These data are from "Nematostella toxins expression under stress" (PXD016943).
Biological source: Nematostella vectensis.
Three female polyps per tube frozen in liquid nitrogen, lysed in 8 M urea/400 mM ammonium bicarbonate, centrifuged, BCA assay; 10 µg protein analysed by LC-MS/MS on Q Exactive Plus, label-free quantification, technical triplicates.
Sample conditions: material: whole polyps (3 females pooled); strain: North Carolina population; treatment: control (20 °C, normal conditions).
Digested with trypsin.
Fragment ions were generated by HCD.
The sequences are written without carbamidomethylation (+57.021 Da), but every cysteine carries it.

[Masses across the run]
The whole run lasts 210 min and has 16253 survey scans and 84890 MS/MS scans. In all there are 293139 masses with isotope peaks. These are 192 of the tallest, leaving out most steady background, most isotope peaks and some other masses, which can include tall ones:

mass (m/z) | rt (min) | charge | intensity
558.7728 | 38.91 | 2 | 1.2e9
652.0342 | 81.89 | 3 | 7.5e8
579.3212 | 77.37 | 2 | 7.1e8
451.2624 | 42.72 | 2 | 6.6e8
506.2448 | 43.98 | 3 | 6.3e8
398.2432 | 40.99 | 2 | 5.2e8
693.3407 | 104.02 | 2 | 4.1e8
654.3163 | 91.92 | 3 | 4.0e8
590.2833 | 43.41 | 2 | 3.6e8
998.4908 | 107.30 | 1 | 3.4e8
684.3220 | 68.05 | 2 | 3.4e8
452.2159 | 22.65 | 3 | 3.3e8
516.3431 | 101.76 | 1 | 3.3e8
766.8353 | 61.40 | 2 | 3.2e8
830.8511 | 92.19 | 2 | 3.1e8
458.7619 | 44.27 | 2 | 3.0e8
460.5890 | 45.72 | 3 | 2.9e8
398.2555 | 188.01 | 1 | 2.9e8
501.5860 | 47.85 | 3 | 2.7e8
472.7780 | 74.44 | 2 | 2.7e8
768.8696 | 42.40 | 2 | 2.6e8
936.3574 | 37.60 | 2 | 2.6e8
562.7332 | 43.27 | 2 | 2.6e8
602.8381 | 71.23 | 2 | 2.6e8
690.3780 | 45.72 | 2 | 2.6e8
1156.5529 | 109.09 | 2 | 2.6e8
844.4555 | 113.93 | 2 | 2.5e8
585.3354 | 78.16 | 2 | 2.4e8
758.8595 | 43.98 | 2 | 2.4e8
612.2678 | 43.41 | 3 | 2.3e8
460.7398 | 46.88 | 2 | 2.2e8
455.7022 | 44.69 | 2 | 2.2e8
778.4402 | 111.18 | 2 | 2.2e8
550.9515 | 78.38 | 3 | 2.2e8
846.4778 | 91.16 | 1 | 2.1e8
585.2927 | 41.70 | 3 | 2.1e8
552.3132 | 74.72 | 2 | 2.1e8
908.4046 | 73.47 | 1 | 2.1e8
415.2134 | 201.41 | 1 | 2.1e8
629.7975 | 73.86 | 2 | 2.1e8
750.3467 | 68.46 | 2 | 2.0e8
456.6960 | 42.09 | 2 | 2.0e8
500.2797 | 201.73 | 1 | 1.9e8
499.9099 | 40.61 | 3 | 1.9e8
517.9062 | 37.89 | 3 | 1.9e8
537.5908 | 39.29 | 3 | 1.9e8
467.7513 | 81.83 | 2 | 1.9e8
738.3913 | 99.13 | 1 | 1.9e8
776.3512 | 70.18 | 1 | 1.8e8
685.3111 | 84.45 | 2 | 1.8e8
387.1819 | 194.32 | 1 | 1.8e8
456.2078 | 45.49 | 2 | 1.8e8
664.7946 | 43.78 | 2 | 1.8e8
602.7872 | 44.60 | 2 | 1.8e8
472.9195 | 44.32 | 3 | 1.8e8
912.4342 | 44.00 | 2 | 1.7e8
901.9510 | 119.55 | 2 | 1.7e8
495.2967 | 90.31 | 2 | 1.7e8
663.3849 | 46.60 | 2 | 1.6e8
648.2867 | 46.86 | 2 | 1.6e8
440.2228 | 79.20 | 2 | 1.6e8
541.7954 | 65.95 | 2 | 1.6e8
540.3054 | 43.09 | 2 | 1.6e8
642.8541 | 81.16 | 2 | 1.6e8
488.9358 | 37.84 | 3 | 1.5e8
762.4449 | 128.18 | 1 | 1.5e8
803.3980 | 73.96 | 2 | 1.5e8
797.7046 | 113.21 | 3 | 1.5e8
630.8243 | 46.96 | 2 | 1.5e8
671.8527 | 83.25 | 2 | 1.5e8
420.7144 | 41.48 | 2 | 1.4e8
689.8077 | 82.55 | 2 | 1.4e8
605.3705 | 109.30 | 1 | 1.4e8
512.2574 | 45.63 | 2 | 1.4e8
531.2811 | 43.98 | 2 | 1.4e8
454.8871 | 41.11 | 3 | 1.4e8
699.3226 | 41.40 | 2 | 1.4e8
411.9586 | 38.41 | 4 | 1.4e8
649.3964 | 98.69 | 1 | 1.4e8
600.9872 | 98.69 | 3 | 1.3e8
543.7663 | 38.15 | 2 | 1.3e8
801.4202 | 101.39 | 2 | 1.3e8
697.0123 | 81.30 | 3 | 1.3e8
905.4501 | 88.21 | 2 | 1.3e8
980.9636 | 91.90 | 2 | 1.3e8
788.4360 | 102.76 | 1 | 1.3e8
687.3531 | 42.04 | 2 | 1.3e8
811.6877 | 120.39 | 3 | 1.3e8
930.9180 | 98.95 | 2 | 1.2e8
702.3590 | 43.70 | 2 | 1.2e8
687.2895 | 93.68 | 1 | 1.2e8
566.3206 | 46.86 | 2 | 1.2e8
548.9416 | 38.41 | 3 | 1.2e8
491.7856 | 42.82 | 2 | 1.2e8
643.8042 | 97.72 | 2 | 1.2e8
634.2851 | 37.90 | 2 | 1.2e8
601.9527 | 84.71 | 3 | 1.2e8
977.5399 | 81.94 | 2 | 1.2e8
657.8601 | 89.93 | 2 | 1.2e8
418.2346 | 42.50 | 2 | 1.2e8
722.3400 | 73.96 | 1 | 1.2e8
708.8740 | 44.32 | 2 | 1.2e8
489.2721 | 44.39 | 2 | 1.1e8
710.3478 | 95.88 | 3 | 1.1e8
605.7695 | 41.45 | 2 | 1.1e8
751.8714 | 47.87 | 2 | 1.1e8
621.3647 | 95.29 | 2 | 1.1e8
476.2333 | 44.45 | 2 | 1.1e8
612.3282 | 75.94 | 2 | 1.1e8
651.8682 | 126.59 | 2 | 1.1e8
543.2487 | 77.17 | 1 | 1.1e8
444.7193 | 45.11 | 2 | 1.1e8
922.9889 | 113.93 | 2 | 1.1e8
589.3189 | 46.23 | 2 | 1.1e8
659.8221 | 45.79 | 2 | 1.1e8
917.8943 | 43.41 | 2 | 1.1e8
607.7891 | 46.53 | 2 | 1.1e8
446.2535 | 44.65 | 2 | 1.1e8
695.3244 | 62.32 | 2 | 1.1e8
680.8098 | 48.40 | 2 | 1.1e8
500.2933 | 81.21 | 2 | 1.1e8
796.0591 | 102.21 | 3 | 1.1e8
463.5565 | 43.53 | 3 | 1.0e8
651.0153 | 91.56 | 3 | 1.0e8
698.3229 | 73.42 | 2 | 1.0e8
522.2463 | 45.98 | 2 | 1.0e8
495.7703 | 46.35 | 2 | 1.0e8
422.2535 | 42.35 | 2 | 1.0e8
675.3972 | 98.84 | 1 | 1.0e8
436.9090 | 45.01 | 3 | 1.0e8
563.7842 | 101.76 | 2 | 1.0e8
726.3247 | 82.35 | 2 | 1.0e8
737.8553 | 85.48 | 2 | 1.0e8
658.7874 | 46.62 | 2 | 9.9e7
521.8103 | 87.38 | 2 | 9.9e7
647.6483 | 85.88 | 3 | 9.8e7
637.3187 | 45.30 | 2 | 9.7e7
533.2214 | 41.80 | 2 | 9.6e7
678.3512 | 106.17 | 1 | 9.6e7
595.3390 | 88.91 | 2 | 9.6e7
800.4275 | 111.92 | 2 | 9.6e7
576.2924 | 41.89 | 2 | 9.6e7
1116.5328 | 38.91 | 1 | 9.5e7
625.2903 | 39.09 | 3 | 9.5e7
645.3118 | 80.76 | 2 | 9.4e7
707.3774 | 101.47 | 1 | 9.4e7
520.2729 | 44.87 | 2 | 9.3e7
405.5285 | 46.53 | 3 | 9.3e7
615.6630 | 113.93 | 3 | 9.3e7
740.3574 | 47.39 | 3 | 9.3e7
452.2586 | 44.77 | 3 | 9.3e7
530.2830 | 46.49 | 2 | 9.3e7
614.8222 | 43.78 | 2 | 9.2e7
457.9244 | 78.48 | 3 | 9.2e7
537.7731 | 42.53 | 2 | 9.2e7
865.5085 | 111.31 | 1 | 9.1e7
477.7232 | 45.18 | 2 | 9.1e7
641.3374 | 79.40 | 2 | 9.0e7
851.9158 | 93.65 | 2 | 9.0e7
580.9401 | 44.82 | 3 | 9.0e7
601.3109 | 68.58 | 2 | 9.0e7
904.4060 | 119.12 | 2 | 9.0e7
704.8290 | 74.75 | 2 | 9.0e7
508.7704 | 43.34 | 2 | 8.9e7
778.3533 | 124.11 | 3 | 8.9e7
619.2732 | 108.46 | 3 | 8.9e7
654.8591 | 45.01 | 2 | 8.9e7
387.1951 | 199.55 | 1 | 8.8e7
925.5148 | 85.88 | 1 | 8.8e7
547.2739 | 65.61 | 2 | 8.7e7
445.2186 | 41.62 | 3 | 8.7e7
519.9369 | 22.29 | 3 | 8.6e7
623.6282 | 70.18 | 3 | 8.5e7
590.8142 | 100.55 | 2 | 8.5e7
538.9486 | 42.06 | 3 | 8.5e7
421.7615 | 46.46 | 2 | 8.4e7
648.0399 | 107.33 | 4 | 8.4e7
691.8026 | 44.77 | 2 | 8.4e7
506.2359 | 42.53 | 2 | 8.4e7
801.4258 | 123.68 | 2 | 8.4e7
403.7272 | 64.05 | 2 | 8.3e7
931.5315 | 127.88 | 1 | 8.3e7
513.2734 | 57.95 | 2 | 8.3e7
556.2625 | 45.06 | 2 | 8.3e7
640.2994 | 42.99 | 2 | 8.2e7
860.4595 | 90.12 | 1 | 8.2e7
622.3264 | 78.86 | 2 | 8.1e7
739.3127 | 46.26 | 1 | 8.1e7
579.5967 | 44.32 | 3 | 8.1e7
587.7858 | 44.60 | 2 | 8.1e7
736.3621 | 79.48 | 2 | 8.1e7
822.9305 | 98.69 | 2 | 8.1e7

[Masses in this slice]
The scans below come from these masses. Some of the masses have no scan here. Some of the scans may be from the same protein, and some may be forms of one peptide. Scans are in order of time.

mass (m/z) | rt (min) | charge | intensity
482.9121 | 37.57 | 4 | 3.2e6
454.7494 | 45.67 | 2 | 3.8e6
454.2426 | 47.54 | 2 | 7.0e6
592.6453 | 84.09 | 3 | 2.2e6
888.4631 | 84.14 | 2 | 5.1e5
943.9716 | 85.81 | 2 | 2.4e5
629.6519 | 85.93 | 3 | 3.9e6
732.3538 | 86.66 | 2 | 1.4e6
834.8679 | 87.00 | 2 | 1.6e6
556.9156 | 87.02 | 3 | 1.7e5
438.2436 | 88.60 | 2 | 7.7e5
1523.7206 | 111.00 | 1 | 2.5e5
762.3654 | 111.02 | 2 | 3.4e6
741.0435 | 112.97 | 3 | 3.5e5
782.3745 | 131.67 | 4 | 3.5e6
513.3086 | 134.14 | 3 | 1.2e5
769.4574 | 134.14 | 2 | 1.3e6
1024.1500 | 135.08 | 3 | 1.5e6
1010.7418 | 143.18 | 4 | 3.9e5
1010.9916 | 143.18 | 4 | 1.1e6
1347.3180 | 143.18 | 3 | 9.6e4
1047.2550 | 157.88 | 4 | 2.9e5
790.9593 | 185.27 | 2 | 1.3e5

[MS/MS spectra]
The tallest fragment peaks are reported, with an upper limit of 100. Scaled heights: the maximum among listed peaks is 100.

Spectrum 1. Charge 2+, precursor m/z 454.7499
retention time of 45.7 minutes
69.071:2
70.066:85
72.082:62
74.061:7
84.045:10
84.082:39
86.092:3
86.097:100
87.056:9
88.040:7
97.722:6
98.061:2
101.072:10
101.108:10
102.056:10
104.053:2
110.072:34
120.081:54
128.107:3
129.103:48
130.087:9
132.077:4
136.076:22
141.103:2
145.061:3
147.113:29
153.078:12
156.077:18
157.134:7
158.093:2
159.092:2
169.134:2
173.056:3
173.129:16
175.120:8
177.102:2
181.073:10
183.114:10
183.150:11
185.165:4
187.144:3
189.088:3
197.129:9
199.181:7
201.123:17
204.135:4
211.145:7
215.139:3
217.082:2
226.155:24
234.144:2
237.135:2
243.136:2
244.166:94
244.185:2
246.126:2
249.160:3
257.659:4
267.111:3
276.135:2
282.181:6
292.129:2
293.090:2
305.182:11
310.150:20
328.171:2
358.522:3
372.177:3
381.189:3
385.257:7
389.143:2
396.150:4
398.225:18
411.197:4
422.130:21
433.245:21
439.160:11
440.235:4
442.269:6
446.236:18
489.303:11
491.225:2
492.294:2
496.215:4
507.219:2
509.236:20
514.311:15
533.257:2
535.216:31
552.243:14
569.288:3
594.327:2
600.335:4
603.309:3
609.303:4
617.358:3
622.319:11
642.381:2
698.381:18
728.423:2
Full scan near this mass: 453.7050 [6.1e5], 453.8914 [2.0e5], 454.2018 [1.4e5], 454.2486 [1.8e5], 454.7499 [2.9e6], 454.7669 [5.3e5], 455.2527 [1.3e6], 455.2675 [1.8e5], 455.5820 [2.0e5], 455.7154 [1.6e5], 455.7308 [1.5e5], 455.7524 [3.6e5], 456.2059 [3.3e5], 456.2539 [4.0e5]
Potential peptides:
#1 SGFQAITGK: 0.99
Protein: Eukaryotic translation initiation factor 2 subunit 2 (NEMVEDRAFT_v1g229337, A7S3Z5)
Peak labels: imm. L/I = 86.10, imm. F = 120.08, y1-H2O = 129.10, imm. K-NH3 = 84.08, y1 = 147.11, precursor-NH3 2+ = 446.24, y4-NH3 2+ = 201.12, y5 = 489.30, y3 = 305.18, imm. Q = 101.07, imm. Q-NH3 = 84.05, imm. K = 101.11, y1-NH3 = 130.09, imm. T = 74.06, y2 = 204.14, y6-NH3 = 600.34, y6 = 617.36, b2 = 145.06, b3 = 292.13, b5 = 491.23

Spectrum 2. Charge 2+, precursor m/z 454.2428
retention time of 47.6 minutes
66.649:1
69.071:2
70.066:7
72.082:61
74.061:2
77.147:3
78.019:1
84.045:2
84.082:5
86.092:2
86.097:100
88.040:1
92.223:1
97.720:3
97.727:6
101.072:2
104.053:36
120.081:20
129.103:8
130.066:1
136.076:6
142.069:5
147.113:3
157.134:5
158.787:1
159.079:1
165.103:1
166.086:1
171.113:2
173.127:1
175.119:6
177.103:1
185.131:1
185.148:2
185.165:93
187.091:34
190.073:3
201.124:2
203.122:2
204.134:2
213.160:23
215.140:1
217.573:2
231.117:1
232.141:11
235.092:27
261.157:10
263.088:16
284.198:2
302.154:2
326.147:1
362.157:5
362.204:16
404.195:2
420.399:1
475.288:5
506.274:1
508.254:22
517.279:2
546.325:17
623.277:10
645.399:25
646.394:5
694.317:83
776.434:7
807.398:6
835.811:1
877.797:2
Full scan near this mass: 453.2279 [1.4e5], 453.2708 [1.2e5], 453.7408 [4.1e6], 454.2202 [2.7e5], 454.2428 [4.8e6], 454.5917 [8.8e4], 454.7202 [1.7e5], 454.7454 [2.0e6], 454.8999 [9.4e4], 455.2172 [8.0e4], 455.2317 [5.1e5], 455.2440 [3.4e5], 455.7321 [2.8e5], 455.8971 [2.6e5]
Potential peptides:
#1 MMVAITGGK: 0.99
Protein: EF-hand domain-containing protein (NEMVEDRAFT_v1g216465, A7SRU7)
Peak labels: imm. L/I = 86.10, imm. V = 72.08, imm. M = 104.05, a2 = 235.09, y7 = 645.40, y6 = 546.33, y4 = 362.20, b2 = 263.09, y3 = 261.16, y1-H2O = 129.10, y8 = 776.43, y5 = 475.29, b3 = 362.16, imm. K-NH3 = 84.08, internal-AI-CO = 157.13, y1 = 147.11, y2 = 204.13, imm. T = 74.06, internal-VA = 171.11, internal-VAI = 284.20, internal-MV-CO = 203.12, internal-MVA = 302.15, internal-IT = 215.14, internal-AI = 185.13, internal-MV = 231.12

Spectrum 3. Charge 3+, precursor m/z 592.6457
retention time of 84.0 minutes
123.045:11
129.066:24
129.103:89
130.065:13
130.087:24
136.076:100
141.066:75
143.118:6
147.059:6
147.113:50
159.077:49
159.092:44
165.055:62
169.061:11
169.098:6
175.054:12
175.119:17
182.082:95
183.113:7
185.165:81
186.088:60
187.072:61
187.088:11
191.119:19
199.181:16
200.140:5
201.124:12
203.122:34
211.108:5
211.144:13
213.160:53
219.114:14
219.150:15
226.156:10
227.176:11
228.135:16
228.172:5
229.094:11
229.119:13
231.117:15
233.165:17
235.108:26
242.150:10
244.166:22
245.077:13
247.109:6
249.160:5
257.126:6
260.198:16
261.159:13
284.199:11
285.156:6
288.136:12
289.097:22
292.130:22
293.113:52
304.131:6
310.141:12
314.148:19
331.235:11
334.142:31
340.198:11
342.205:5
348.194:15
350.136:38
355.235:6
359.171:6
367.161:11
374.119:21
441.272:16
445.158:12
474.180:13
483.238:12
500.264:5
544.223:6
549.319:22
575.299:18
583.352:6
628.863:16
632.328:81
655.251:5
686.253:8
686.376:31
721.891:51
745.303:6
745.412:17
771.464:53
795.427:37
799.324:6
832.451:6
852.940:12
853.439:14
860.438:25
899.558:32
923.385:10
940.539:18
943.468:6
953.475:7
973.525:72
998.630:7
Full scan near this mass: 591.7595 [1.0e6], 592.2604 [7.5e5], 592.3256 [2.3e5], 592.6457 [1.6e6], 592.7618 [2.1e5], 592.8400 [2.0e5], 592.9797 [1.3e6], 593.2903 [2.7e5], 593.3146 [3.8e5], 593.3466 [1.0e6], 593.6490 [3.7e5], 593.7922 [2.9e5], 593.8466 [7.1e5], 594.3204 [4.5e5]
Potential peptides:
#1 ADFADEEVKPETLAIK: 0.99
Protein: RanBD1 domain-containing protein (NEMVEDRAFT_v1g185023, A7S303)
Peak labels: y1-H2O = 129.10, b2 = 187.07, y7 = 771.46, y13 2+ = 721.89, y1 = 147.11, a2 = 159.08, y14 2+ = 795.43, y8 = 899.56, b3 = 334.14, y12 2+ = 686.38, y1-NH3 = 130.09, internal-DEE = 374.12, y2 = 260.20, y8-H2O 2+ = 441.27, y11 2+ = 628.86, y15 2+ iso1 = 853.44, y15 2+ = 852.94, internal-ADEE = 445.16, b2-H2O = 169.06, y3 = 331.24, y9 = 998.63

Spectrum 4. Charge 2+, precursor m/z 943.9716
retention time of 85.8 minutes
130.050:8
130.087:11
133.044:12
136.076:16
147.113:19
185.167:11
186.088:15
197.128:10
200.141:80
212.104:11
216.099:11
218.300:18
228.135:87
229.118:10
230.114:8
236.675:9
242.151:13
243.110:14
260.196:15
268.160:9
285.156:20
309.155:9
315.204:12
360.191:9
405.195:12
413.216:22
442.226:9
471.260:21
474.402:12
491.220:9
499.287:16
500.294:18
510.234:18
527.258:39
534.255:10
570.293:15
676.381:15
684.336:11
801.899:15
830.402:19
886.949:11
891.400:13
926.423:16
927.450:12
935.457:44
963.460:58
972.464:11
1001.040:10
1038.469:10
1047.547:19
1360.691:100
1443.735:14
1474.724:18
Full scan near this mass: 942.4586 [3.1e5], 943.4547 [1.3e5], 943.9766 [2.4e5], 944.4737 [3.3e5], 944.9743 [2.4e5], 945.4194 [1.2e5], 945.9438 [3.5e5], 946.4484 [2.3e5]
Potential peptides:
#1 NLGQNPTDEEIREMIK: 0.99
Protein: EF-hand domain-containing protein (NEMVEDRAFT_v1g216465, A7SRU7)
Peak labels: y11 = 1360.69, b2 = 228.14, a2 = 200.14, precursor-NH3 2+ = 935.46, b5 = 527.26, b4 = 413.22, b3 = 285.16, y8 = 1047.55, y14 2+ = 830.40, y1 = 147.11, b5-NH3 = 510.23, y12 = 1474.72, internal-GQ = 186.09, y13 2+ = 801.90, y2 = 260.20, y5 = 676.38, internal-QN = 243.11, y1-NH3 = 130.09, internal-NP = 212.10, b12 2+ = 684.34, y15 2+ = 886.95

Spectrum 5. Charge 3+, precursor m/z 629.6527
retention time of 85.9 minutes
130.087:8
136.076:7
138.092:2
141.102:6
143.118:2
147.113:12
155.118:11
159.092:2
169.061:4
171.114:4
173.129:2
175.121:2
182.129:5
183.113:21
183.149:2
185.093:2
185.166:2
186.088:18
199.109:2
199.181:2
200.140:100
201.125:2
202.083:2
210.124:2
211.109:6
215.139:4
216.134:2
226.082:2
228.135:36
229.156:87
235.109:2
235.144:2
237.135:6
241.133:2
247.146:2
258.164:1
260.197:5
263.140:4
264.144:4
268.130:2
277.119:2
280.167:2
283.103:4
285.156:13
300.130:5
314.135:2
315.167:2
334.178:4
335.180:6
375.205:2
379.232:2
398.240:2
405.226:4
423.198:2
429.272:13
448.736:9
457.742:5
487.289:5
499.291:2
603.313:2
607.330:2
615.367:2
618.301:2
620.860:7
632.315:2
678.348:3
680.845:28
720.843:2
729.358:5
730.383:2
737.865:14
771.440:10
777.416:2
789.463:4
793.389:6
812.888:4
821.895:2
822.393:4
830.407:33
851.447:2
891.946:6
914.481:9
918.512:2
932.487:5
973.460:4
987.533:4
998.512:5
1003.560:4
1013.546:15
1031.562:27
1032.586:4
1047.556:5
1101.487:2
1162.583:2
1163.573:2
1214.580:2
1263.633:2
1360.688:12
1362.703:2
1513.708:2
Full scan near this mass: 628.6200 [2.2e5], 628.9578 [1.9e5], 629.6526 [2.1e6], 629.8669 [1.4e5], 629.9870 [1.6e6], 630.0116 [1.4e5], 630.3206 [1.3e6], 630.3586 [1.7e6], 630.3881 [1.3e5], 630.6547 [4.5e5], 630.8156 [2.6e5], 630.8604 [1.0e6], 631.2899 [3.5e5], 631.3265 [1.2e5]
The same neutral mass as scan 4, at another charge and at about the same time. Recurring here: scan 4's b2, b3, y1, y2, y8, y11 and y14 2+.
Potential peptides:
#1 NLGQNPTDEEIREMIK: 0.99
Protein: EF-hand domain-containing protein (NEMVEDRAFT_v1g216465, A7SRU7)
Peak labels: a2 = 200.14, b2 = 228.14, y14 2+ = 830.41, y11 2+ = 680.85, internal-GQ = 186.09, y12 2+ = 737.87, b3 = 285.16, y11 = 1360.69, y1 = 147.11, y1-NH3 = 130.09, b2-NH3 = 211.11, y13-NH3 2+ = 793.39, internal-GQN = 300.13, y8 = 1047.56, y2 = 260.20, y12-NH3 2+ = 729.36, internal-LG = 171.11, y6 = 789.46, b3-NH3 = 268.13, internal-PTD = 314.14, internal-PT = 199.11, y10 = 1263.63, y7 = 918.51, b2-H2O = 210.12, y14-NH3 2+ = 821.90, y9 = 1162.58, y10 2+ = 632.32, internal-LG-CO = 143.12

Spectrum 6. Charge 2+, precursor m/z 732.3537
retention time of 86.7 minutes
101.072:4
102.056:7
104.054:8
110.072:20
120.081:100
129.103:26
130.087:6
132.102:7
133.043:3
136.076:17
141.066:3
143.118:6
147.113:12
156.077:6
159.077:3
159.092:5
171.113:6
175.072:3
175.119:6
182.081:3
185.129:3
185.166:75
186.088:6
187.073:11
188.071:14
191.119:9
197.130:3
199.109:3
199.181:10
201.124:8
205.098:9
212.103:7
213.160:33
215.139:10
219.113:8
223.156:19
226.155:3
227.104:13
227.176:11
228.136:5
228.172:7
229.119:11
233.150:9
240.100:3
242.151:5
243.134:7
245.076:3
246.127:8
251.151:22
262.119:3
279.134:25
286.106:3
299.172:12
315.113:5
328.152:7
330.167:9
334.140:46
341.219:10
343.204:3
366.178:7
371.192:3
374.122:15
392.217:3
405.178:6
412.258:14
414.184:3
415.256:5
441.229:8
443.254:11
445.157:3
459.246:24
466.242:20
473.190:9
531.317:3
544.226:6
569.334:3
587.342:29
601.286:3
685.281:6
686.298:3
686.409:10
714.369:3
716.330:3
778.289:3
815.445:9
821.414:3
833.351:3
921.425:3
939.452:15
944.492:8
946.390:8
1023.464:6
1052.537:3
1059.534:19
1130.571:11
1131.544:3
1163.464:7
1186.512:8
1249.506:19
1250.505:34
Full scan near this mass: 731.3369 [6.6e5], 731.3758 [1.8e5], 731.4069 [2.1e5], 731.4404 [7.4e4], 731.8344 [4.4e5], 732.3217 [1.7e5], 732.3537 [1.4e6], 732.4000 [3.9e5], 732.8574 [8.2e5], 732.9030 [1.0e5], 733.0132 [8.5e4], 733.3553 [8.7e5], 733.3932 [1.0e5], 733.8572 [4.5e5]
Compared with scan 3, this peptide measures about 312.22 Da lighter. Shared peaks include that scan's b2 and b3. Moved by the same mass: that scan's y7 to 459.25 (y4 here), y8 to 587.34 (y5 here), y9 to 686.41 (y6 here).
Potential peptides:
#1 ADFADEEVKPETL: 0.99
Protein: RanBD1 domain-containing protein (NEMVEDRAFT_v1g185023, A7S303)
Peak labels: imm. F = 120.08, b3 = 334.14, y5 = 587.34, y4 = 459.25, y9 = 1059.53, internal-DEE = 374.12, y10 = 1130.57, b2 = 187.07, y6 = 686.41, y2-H2O = 215.14, y2 = 233.15, y7 = 815.45, internal-DEEV = 473.19, y4-H2O = 441.23, y8 = 944.49, y1 = 132.10, imm. E = 102.06, internal-PET = 328.15, b4 = 405.18, internal-ADEE = 445.16, a2 = 159.08, b7 = 778.29, y5-H2O = 569.33

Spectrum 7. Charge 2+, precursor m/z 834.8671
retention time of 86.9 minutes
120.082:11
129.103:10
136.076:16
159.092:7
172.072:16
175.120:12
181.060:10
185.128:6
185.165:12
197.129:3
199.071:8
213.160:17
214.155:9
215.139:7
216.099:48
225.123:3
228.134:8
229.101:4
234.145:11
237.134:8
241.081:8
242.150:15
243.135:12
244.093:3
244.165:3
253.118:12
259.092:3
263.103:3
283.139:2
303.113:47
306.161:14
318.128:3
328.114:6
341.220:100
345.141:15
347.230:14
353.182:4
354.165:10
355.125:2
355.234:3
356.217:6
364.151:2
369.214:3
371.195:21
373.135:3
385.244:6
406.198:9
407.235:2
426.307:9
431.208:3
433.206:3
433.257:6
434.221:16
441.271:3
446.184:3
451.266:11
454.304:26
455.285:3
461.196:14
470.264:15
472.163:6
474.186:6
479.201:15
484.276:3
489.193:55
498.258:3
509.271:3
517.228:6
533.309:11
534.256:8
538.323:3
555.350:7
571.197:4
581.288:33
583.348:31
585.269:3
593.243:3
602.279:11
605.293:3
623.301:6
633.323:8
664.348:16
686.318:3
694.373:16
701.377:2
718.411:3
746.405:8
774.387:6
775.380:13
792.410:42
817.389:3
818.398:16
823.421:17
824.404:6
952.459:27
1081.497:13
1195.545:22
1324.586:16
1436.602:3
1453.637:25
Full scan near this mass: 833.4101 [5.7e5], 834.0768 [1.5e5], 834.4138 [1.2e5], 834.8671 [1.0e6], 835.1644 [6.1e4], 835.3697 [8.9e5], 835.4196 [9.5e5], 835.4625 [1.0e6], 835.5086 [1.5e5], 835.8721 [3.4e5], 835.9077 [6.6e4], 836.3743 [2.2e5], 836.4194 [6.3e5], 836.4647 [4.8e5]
Potential peptides:
#1 SQEENEEEIFQMR: 0.99
Protein: RanBD1 domain-containing protein (NEMVEDRAFT_v1g185023, A7S303)
Peak labels: b2 = 216.10, y4 = 581.29, y7 = 952.46, y11 = 1453.64, y9 = 1195.55, y6 = 823.42, y5 = 694.37, y10 = 1324.59, y3 = 434.22, b3 = 345.14, y2 = 306.16, y8 = 1081.50, y1 = 175.12, imm. F = 120.08, b2-NH3 = 199.07, b3-NH3 = 328.11, b4 = 474.19, b5-NH3 = 571.20, y11-NH3 = 1436.60, internal-EEN = 373.14, internal-EEN-H2O = 355.13

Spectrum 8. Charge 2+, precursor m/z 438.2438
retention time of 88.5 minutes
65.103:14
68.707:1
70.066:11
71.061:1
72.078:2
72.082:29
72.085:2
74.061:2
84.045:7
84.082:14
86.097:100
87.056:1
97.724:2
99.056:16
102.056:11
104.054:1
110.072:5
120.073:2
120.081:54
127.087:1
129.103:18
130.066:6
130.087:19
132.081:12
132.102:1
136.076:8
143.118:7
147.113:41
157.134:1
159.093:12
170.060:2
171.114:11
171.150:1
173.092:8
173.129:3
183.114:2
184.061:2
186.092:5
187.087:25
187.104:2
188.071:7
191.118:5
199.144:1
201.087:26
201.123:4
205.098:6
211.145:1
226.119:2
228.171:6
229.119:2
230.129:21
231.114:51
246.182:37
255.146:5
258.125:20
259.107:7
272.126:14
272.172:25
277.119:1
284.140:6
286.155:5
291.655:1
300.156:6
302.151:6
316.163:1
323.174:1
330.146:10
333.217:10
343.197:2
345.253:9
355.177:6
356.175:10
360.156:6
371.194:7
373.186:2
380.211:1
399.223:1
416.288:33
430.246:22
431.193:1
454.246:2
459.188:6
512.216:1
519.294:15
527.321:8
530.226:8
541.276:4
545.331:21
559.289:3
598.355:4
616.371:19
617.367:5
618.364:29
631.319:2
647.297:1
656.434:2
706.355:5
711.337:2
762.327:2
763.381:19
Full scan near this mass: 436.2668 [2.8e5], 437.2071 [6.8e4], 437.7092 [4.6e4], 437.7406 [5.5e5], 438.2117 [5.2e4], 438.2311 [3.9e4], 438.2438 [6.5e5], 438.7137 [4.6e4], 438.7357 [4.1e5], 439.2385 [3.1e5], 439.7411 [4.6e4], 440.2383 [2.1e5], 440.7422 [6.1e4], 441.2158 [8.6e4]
Potential peptides:
#1 AWVWSVK: 0.98
Protein: RanBD1 domain-containing protein (NEMVEDRAFT_v1g185023, A7S303)
Peak labels: y1 = 147.11, y2 = 246.18, imm. V = 72.08, y5 = 618.36, a2 = 230.13, b2 = 258.13, y1-NH3 = 130.09, y1-H2O = 129.10, y4 = 519.29, imm. K-NH3 = 84.08, imm. W = 159.09, y3 = 333.22, y2-H2O = 228.17, internal-VWS-H2O = 355.18, internal-VWS = 373.19

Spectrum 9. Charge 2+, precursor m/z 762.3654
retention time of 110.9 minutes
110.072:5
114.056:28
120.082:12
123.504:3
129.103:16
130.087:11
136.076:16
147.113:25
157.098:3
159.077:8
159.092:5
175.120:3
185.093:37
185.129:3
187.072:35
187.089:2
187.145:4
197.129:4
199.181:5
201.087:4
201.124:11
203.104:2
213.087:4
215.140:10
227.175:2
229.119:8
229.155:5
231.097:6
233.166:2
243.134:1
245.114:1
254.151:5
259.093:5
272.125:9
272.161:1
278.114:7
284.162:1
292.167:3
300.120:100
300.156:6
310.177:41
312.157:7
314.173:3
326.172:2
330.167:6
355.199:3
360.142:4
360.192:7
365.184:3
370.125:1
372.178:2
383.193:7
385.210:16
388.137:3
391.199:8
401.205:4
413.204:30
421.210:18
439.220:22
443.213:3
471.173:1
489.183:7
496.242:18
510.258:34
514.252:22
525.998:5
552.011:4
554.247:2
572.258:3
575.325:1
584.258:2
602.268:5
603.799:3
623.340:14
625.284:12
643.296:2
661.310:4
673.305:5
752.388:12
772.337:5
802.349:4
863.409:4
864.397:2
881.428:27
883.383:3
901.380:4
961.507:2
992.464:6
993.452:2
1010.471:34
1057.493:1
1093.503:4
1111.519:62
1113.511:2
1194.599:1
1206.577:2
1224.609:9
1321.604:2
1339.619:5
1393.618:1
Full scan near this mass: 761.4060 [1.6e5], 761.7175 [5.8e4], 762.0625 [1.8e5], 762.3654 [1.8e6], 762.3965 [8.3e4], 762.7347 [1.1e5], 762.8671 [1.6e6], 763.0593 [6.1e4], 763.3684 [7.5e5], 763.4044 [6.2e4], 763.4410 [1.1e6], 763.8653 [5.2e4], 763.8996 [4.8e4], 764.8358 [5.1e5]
Potential peptides:
#1 (ac)-AADLTEEEIAEYK: 0.99
Protein: EF-hand domain-containing protein (NEMVEDRAFT_v1g216465, A7SRU7)
Peak labels: b3 = 300.12, y9 = 1111.52, y2 = 310.18, b2 = 185.09, internal-AD = 187.07, y4 = 510.26, y8 = 1010.47, b4 = 413.20, b1 = 114.06, y7 = 881.43, y1 = 147.11, b5 = 514.25, y3 = 439.22, b5-H2O = 496.24, y3-H2O = 421.21, y1-H2O = 129.10, imm. Y = 136.08, a4 = 385.21, y5 = 623.34, b6-H2O = 625.28, y6 = 752.39, internal-DL-CO = 201.12, y1-NH3 = 130.09, internal-LT = 215.14, y10 = 1224.61, a3 = 272.13, internal-AD-CO = 159.08, internal-DL = 229.12, internal-TEEE = 489.18, internal-DLT-H2O = 312.16, internal-ADL = 300.16, y8-H2O = 992.46, internal-TE = 231.10, internal-DLT = 330.17, b7 = 772.34, y11 = 1339.62, internal-EE = 259.09, internal-LT-H2O = 197.13, y11-H2O 2+ = 661.31, y9-H2O = 1093.50, internal-TEE = 360.14, internal-LT-CO = 187.15, internal-ADLT = 401.21, internal-TE-H2O = 213.09, b8 = 901.38, internal-AE = 201.09, internal-EEIA = 443.21, y10-H2O 2+ = 603.80, internal-EEE = 388.14, y2-H2O = 292.17, internal-IA = 185.13, internal-EIA = 314.17, a2 = 157.10, internal-TE-CO = 203.10, b6 = 643.30, y8-NH3 = 993.45, y7-NH3 = 864.40, internal-EEI = 372.18, internal-EEE-H2O = 370.13, internal-EI = 243.13

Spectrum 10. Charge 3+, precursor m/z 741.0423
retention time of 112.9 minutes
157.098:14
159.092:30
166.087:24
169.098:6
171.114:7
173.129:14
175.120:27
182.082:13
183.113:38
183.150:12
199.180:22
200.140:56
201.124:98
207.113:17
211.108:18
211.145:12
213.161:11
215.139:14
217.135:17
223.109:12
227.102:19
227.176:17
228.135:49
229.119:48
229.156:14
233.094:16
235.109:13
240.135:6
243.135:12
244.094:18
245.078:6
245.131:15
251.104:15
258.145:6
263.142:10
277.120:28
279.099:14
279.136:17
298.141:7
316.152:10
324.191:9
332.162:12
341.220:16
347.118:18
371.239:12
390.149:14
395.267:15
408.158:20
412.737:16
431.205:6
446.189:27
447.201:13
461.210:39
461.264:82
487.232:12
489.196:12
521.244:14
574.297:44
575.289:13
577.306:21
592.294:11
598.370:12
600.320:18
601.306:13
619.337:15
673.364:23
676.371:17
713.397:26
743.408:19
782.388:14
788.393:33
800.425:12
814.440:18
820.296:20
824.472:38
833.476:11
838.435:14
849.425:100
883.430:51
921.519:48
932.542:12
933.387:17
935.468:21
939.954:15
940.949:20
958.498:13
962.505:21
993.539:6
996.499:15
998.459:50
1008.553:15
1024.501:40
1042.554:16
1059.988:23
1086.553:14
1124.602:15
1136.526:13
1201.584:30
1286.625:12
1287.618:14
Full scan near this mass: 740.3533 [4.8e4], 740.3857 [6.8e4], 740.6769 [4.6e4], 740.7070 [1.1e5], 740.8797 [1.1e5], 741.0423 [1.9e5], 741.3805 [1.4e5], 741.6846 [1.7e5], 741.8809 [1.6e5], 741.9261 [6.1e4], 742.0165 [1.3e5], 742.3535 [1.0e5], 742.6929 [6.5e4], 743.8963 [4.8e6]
Potential peptides:
#1 EVLDSLGEKLSEDEVGEMIK picked at isotope +1: 0.75
#2 anything else: 0.25
Protein: EF-hand domain-containing protein (NEMVEDRAFT_v1g216465, A7SRU7), if the peptide is right
Peak labels: a2 = 201.12, b2 = 229.12, y7-NH3 = 788.39, y5 = 577.31, b2-H2O = 211.11, y6 = 676.37, y17 2+ = 939.95, y18 2+ = 996.50, y14 2+ = 782.39, y10 = 1136.53, b3-H2O = 324.19

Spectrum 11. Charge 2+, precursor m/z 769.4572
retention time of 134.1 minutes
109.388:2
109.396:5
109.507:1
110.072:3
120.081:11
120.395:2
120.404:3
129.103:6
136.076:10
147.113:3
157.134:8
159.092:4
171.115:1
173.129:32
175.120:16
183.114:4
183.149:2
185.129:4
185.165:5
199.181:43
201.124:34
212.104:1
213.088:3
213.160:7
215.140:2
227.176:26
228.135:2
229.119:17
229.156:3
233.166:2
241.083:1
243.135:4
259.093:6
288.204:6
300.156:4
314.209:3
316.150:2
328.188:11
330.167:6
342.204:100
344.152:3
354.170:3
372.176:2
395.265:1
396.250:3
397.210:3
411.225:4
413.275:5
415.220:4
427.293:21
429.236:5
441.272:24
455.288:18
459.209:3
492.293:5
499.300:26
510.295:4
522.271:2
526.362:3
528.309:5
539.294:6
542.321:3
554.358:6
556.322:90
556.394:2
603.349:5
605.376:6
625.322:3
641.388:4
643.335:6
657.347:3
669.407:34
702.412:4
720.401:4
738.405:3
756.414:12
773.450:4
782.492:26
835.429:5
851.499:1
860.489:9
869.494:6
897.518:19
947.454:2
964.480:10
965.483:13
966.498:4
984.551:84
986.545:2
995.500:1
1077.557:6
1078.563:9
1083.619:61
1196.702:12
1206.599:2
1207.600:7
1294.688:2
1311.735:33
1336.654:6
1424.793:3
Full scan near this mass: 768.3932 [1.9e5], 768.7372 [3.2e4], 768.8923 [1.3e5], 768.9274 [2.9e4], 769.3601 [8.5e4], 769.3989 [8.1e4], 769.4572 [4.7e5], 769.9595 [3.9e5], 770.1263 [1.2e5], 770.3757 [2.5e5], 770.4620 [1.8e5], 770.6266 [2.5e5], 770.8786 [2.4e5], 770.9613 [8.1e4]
Potential peptides:
#1 ILDIVSDLIGPNIR: 0.99
Protein: Phytanoyl-CoA dioxygenase (NEMVEDRAFT_v1g238707, A7RJA0)
Peak labels: b3 = 342.20, y5 = 556.32, y9 = 984.55, y10 = 1083.62, a2 = 199.18, y6 = 669.41, internal-LD-CO = 201.12, y12 = 1311.74, b2 = 227.18, y4 = 499.30, y7 = 782.49, internal-LDIV = 441.27, a4 = 427.29, y8 = 897.52, b4 = 455.29, internal-LD = 229.12, y1 = 175.12, y11 = 1196.70, b7 = 756.41, internal-DIV = 328.19, internal-IV = 213.16, y5-NH3 = 539.29, b5 = 554.36, b8 = 869.49, y2 = 288.20, internal-IV-CO = 185.17, internal-SDLI = 429.24, b6 = 641.39, internal-DIVS = 415.22, b7-H2O = 738.41, a3 = 314.21, a5 = 526.36, internal-SDL = 316.15, internal-NI = 228.14, internal-PN = 212.10, internal-IG = 171.12

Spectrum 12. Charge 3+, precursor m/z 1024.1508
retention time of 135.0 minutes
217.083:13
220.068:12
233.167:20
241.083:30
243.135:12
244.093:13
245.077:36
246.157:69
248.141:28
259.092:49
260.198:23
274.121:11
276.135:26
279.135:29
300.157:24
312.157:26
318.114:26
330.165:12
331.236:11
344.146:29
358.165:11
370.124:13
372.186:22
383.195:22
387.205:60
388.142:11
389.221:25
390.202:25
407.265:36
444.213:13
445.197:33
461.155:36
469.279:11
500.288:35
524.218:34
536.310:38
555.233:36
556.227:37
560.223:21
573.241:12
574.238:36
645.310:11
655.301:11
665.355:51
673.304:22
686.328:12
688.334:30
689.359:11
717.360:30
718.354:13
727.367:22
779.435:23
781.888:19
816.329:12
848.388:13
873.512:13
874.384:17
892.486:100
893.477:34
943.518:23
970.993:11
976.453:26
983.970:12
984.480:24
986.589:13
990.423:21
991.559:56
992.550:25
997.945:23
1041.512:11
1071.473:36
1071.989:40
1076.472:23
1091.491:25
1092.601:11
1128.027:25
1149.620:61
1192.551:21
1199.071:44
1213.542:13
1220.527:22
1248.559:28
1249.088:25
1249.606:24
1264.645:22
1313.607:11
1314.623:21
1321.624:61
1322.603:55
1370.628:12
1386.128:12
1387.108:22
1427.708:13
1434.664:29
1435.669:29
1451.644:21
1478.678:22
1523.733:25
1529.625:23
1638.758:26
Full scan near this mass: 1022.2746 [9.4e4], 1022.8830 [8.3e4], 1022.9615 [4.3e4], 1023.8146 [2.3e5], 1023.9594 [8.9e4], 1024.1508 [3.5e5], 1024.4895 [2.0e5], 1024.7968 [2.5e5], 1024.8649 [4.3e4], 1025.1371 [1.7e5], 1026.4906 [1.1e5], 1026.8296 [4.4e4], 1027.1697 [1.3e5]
Potential peptides:
#1 LSEDEVGEMIKEADSDGDGTVNIEEFIK picked at isotope +1: 0.99
Protein: EF-hand domain-containing protein (NEMVEDRAFT_v1g216465, A7SRU7)
Peak labels: y7 = 892.49, y10 = 1149.62, y8 = 991.56, y5 = 665.36, y22 2+ = 1199.07, y4 = 536.31, b5-H2O = 556.23, y3 = 407.27, b5 = 574.24, internal-SEDE = 461.16, b4 = 445.20, internal-DEV = 344.15, b3-H2O = 312.16, y15 = 1638.76, internal-GEM = 318.11, y14 = 1523.73, internal-EFI = 390.20, y18 2+ iso1 = 984.48, y2 = 260.20, b6 = 673.30, y11 = 1264.65, y27 2+ = 1478.68, b9 = 990.42, internal-KEAD = 444.21, y18 2+ = 983.97, y25 2+ = 1370.63, b3 = 330.17, a6 = 645.31, y9 = 1092.60, b6-H2O = 655.30

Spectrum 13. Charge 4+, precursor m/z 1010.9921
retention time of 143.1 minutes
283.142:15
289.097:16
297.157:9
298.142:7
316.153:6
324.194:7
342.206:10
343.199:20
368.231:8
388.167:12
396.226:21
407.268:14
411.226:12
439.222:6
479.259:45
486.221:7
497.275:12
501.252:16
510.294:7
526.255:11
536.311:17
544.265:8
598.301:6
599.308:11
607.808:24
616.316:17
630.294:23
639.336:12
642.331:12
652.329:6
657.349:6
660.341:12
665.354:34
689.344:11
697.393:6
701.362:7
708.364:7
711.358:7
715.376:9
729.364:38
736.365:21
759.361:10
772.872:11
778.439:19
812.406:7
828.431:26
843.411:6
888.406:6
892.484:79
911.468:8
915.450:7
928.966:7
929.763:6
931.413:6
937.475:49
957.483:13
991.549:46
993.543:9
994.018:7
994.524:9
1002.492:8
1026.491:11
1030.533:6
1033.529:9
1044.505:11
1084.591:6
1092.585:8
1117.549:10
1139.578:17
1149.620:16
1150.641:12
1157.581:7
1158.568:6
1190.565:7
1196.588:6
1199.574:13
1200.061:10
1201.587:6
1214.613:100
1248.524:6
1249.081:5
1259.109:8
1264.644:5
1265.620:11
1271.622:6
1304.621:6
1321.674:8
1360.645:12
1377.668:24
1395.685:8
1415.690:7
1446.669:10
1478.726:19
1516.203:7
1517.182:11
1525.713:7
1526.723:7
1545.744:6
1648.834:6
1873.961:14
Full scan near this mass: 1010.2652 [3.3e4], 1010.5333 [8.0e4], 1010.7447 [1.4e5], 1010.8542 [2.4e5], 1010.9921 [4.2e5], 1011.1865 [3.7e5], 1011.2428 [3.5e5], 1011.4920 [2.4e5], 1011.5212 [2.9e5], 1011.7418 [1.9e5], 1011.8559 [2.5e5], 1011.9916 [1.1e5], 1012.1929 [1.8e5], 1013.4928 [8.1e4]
Potential peptides:
#1 EVLDSLGEKLSEDEVGEMIKEADSDGDGTVNIEEFIK picked at isotope +1: 0.99
Protein: EF-hand domain-containing protein (NEMVEDRAFT_v1g216465, A7SRU7)
Peak labels: y7 = 892.48, y8 = 991.55, y5 = 665.35, y6 = 778.44, y4 = 536.31, y10 = 1149.62, y3 = 407.27, b12-NH3 2+ = 642.33, b6-H2O = 639.34, b5-H2O = 526.26, b14 2+ = 772.87, b3 = 342.21, b23 2+ = 1259.11, b5 = 544.27, y12 = 1321.67, y9 = 1092.59, y22-NH3 2+ = 1190.57, b14-H2O = 1526.72, internal-NIEE = 486.22, b13 = 1415.69, b29-H2O 2+ = 1516.20, b17 2+ = 915.45, internal-LDS-H2O = 298.14, b3-H2O = 324.19, internal-LDS = 316.15, b4-H2O = 439.22, b8 = 843.41, b6 = 657.35, y12-H2O 2+ = 652.33, b10 = 1084.59, b22 2+ = 1201.59, y11 = 1264.64

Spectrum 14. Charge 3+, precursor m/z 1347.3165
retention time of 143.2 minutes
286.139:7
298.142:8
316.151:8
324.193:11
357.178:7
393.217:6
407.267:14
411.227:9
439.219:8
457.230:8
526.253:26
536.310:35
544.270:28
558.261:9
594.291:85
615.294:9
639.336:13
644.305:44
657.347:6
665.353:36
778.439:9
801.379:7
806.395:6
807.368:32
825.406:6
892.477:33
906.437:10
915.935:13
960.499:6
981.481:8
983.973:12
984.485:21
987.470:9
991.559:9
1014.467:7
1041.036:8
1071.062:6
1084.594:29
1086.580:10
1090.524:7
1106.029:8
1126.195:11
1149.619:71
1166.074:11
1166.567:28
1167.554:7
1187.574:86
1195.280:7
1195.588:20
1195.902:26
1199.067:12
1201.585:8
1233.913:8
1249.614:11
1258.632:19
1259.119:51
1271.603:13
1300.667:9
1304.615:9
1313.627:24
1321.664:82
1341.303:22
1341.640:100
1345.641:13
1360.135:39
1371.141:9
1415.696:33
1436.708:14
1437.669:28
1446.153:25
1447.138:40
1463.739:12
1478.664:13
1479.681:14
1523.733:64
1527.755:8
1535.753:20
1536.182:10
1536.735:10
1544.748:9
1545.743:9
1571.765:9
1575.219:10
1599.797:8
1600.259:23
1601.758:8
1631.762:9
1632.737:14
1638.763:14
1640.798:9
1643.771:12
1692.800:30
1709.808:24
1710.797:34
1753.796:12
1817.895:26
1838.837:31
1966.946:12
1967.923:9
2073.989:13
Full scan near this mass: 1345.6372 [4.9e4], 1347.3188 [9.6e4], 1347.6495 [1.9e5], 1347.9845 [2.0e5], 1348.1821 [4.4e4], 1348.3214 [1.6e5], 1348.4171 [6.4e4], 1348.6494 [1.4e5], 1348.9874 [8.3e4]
Potential peptides:
#1 EVLDSLGEKLSEDEVGEMIKEADSDGDGTVNIEEFIK: 0.99
Protein: EF-hand domain-containing protein (NEMVEDRAFT_v1g216465, A7SRU7)
Peak labels: precursor-NH3 3+ = 1341.64, y12 = 1321.66, y10 = 1149.62, y14 = 1523.73, b23 2+ = 1259.12, b25 2+ = 1360.14, y5 = 665.35, y4 = 536.31, y16 iso1 = 1710.80, b13 = 1415.70, y7 = 892.48, y17 = 1838.84, b10 = 1084.59, b21 2+ iso1 = 1166.57, b5 = 544.27, b5-H2O = 526.25, b27 2+ = 1446.15, y16 = 1709.81, precursor-H2O 3+ = 1341.30, y3 = 407.27, y15 = 1638.76, y13 = 1436.71, b19 = 2073.99, b6-H2O = 639.34, y27 2+ = 1478.66, y22 2+ = 1199.07, y18 2+ = 983.97, y18 = 1966.95, b15 = 1643.77, b21 2+ = 1166.07, b3-H2O = 324.19, b17-H2O 2+ = 906.44, y12-NH3 = 1304.62, b14 iso1 = 1545.74, y8 = 991.56, b31 2+ = 1631.76, b12 = 1300.67, b14 = 1544.75, y6 = 778.44, b22 2+ = 1201.59, internal-LDS-H2O = 298.14, b4 = 457.23, b4-H2O = 439.22, internal-LDS = 316.15, y20 2+ = 1106.03, internal-EVG = 286.14, internal-NIE = 357.18, b8-H2O = 825.41, b6 = 657.35

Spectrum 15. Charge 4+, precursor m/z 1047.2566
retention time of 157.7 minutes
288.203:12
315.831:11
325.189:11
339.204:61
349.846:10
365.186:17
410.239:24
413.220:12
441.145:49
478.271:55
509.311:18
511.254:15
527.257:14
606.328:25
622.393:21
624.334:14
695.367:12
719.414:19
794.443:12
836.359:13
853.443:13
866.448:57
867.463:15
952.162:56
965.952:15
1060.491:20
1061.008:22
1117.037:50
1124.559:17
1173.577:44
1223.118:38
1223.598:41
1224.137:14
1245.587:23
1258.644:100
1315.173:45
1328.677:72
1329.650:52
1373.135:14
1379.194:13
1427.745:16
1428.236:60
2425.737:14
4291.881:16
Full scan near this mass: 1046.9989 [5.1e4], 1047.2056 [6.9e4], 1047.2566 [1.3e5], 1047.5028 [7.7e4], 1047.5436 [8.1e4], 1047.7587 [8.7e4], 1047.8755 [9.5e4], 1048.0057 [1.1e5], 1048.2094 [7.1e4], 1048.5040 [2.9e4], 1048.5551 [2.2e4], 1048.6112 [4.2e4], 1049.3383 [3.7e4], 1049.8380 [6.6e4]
Potential peptides:
#1 NLGQNPTDEEIREMIKEVDEDGSGSIGFEEFLQLMSK picked at isotope +1: 0.60
#2 anything else: 0.40
Protein: EF-hand domain-containing protein (NEMVEDRAFT_v1g216465, A7SRU7), if the peptide is right
Peak labels: y11 = 1328.68, y4 = 478.27, y5 = 606.33, y6 = 719.41, y3 = 365.19, y9 = 1124.56, b5 = 527.26, b4 = 413.22

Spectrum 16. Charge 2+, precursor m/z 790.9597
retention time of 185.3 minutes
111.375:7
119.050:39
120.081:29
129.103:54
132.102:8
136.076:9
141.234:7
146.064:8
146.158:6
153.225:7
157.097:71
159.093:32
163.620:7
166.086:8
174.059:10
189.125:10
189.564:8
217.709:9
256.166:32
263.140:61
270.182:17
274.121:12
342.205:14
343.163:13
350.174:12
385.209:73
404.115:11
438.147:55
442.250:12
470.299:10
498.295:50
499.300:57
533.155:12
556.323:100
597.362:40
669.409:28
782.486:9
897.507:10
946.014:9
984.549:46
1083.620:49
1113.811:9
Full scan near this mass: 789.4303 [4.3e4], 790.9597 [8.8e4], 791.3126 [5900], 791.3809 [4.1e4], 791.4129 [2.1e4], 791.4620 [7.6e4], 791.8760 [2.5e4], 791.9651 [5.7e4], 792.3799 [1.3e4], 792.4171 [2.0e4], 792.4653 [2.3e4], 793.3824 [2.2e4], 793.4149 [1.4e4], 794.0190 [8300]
Against scan 11, the neutral mass is about 43.01 Da heavier. Recurring here: scan 11's y4, y5, y6, y7, y9 and y10. Moved by the same mass: that scan's b2 to 270.18, b3 to 385.21, b4 to 498.30, b5 to 597.36.
Potential peptides:
#1 (carb)-ILDIVSDLIGPNIR: 0.90
Protein: Phytanoyl-CoA dioxygenase (NEMVEDRAFT_v1g238707, A7RJA0)
Peak labels: y5 = 556.32, b3 = 385.21, b1 = 157.10, y4 = 499.30, a1 = 129.10, b4 = 498.30, y10 = 1083.62, y9 = 984.55, b5 = 597.36, y6 = 669.41, b2 = 270.18, internal-LDI = 342.21, a4 = 470.30, y7 = 782.49

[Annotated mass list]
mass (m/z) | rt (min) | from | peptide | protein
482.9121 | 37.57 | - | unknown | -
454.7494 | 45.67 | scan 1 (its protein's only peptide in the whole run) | SGFQAITGK | Eukaryotic translation initiation factor 2 subunit 2 (A7S3Z5) (rests on one peptide)
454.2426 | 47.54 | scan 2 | MMVAITGGK | EF-hand domain-containing protein (A7SRU7)
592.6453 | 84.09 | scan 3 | ADFADEEVKPETLAIK | RanBD1 domain-containing protein (A7S303)
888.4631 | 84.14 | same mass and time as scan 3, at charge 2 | ADFADEEVKPETLAIK | RanBD1 domain-containing protein (A7S303)
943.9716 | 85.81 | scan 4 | NLGQNPTDEEIREMIK | EF-hand domain-containing protein (A7SRU7)
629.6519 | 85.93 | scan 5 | NLGQNPTDEEIREMIK | EF-hand domain-containing protein (A7SRU7)
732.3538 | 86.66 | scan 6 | ADFADEEVKPETL | RanBD1 domain-containing protein (A7S303)
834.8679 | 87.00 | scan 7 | SQEENEEEIFQMR | RanBD1 domain-containing protein (A7S303)
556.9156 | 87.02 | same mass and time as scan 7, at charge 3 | SQEENEEEIFQMR | RanBD1 domain-containing protein (A7S303)
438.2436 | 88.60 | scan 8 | AWVWSVK | RanBD1 domain-containing protein (A7S303)
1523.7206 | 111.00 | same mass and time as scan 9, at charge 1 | (ac)-AADLTEEEIAEYK | EF-hand domain-containing protein (A7SRU7)
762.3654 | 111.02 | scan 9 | (ac)-AADLTEEEIAEYK | EF-hand domain-containing protein (A7SRU7)
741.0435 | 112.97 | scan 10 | EVLDSLGEKLSEDEVGEMIK picked at isotope +1 (uncertain) | EF-hand domain-containing protein (A7SRU7), if the peptide is right
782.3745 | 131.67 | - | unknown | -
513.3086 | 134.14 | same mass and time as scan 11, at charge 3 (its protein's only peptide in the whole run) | ILDIVSDLIGPNIR | Phytanoyl-CoA dioxygenase (A7RJA0) (rests on one peptide)
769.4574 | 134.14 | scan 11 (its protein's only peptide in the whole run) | ILDIVSDLIGPNIR | Phytanoyl-CoA dioxygenase (A7RJA0) (rests on one peptide)
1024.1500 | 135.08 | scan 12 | LSEDEVGEMIKEADSDGDGTVNIEEFIK picked at isotope +1 | EF-hand domain-containing protein (A7SRU7)
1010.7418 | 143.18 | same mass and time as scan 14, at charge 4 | EVLDSLGEKLSEDEVGEMIKEADSDGDGTVNIEEFIK | EF-hand domain-containing protein (A7SRU7)
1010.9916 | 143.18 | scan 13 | EVLDSLGEKLSEDEVGEMIKEADSDGDGTVNIEEFIK picked at isotope +1 | EF-hand domain-containing protein (A7SRU7)
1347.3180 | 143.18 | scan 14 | EVLDSLGEKLSEDEVGEMIKEADSDGDGTVNIEEFIK | EF-hand domain-containing protein (A7SRU7)
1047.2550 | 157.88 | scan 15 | NLGQNPTDEEIREMIKEVDEDGSGSIGFEEFLQLMSK picked at isotope +1 (uncertain) | EF-hand domain-containing protein (A7SRU7), if the peptide is right
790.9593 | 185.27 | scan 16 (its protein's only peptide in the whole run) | (carb)-ILDIVSDLIGPNIR | Phytanoyl-CoA dioxygenase (A7RJA0) (rests on one peptide)

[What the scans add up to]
- Scans 2, 4, 5, 9, 12, 13 and 14: 5 peptides of EF-hand domain-containing protein (NEMVEDRAFT_v1g216465, A7SRU7). These scans cover residues 2-14, 39-54 and 108-153 of its 153 residues. Scans 10 and 15 may belong here too.
- Scans 3, 6, 7 and 8: 4 peptides of RanBD1 domain-containing protein (NEMVEDRAFT_v1g185023, A7S303). These scans cover residues 33-45 and 113-135 of its 225 residues.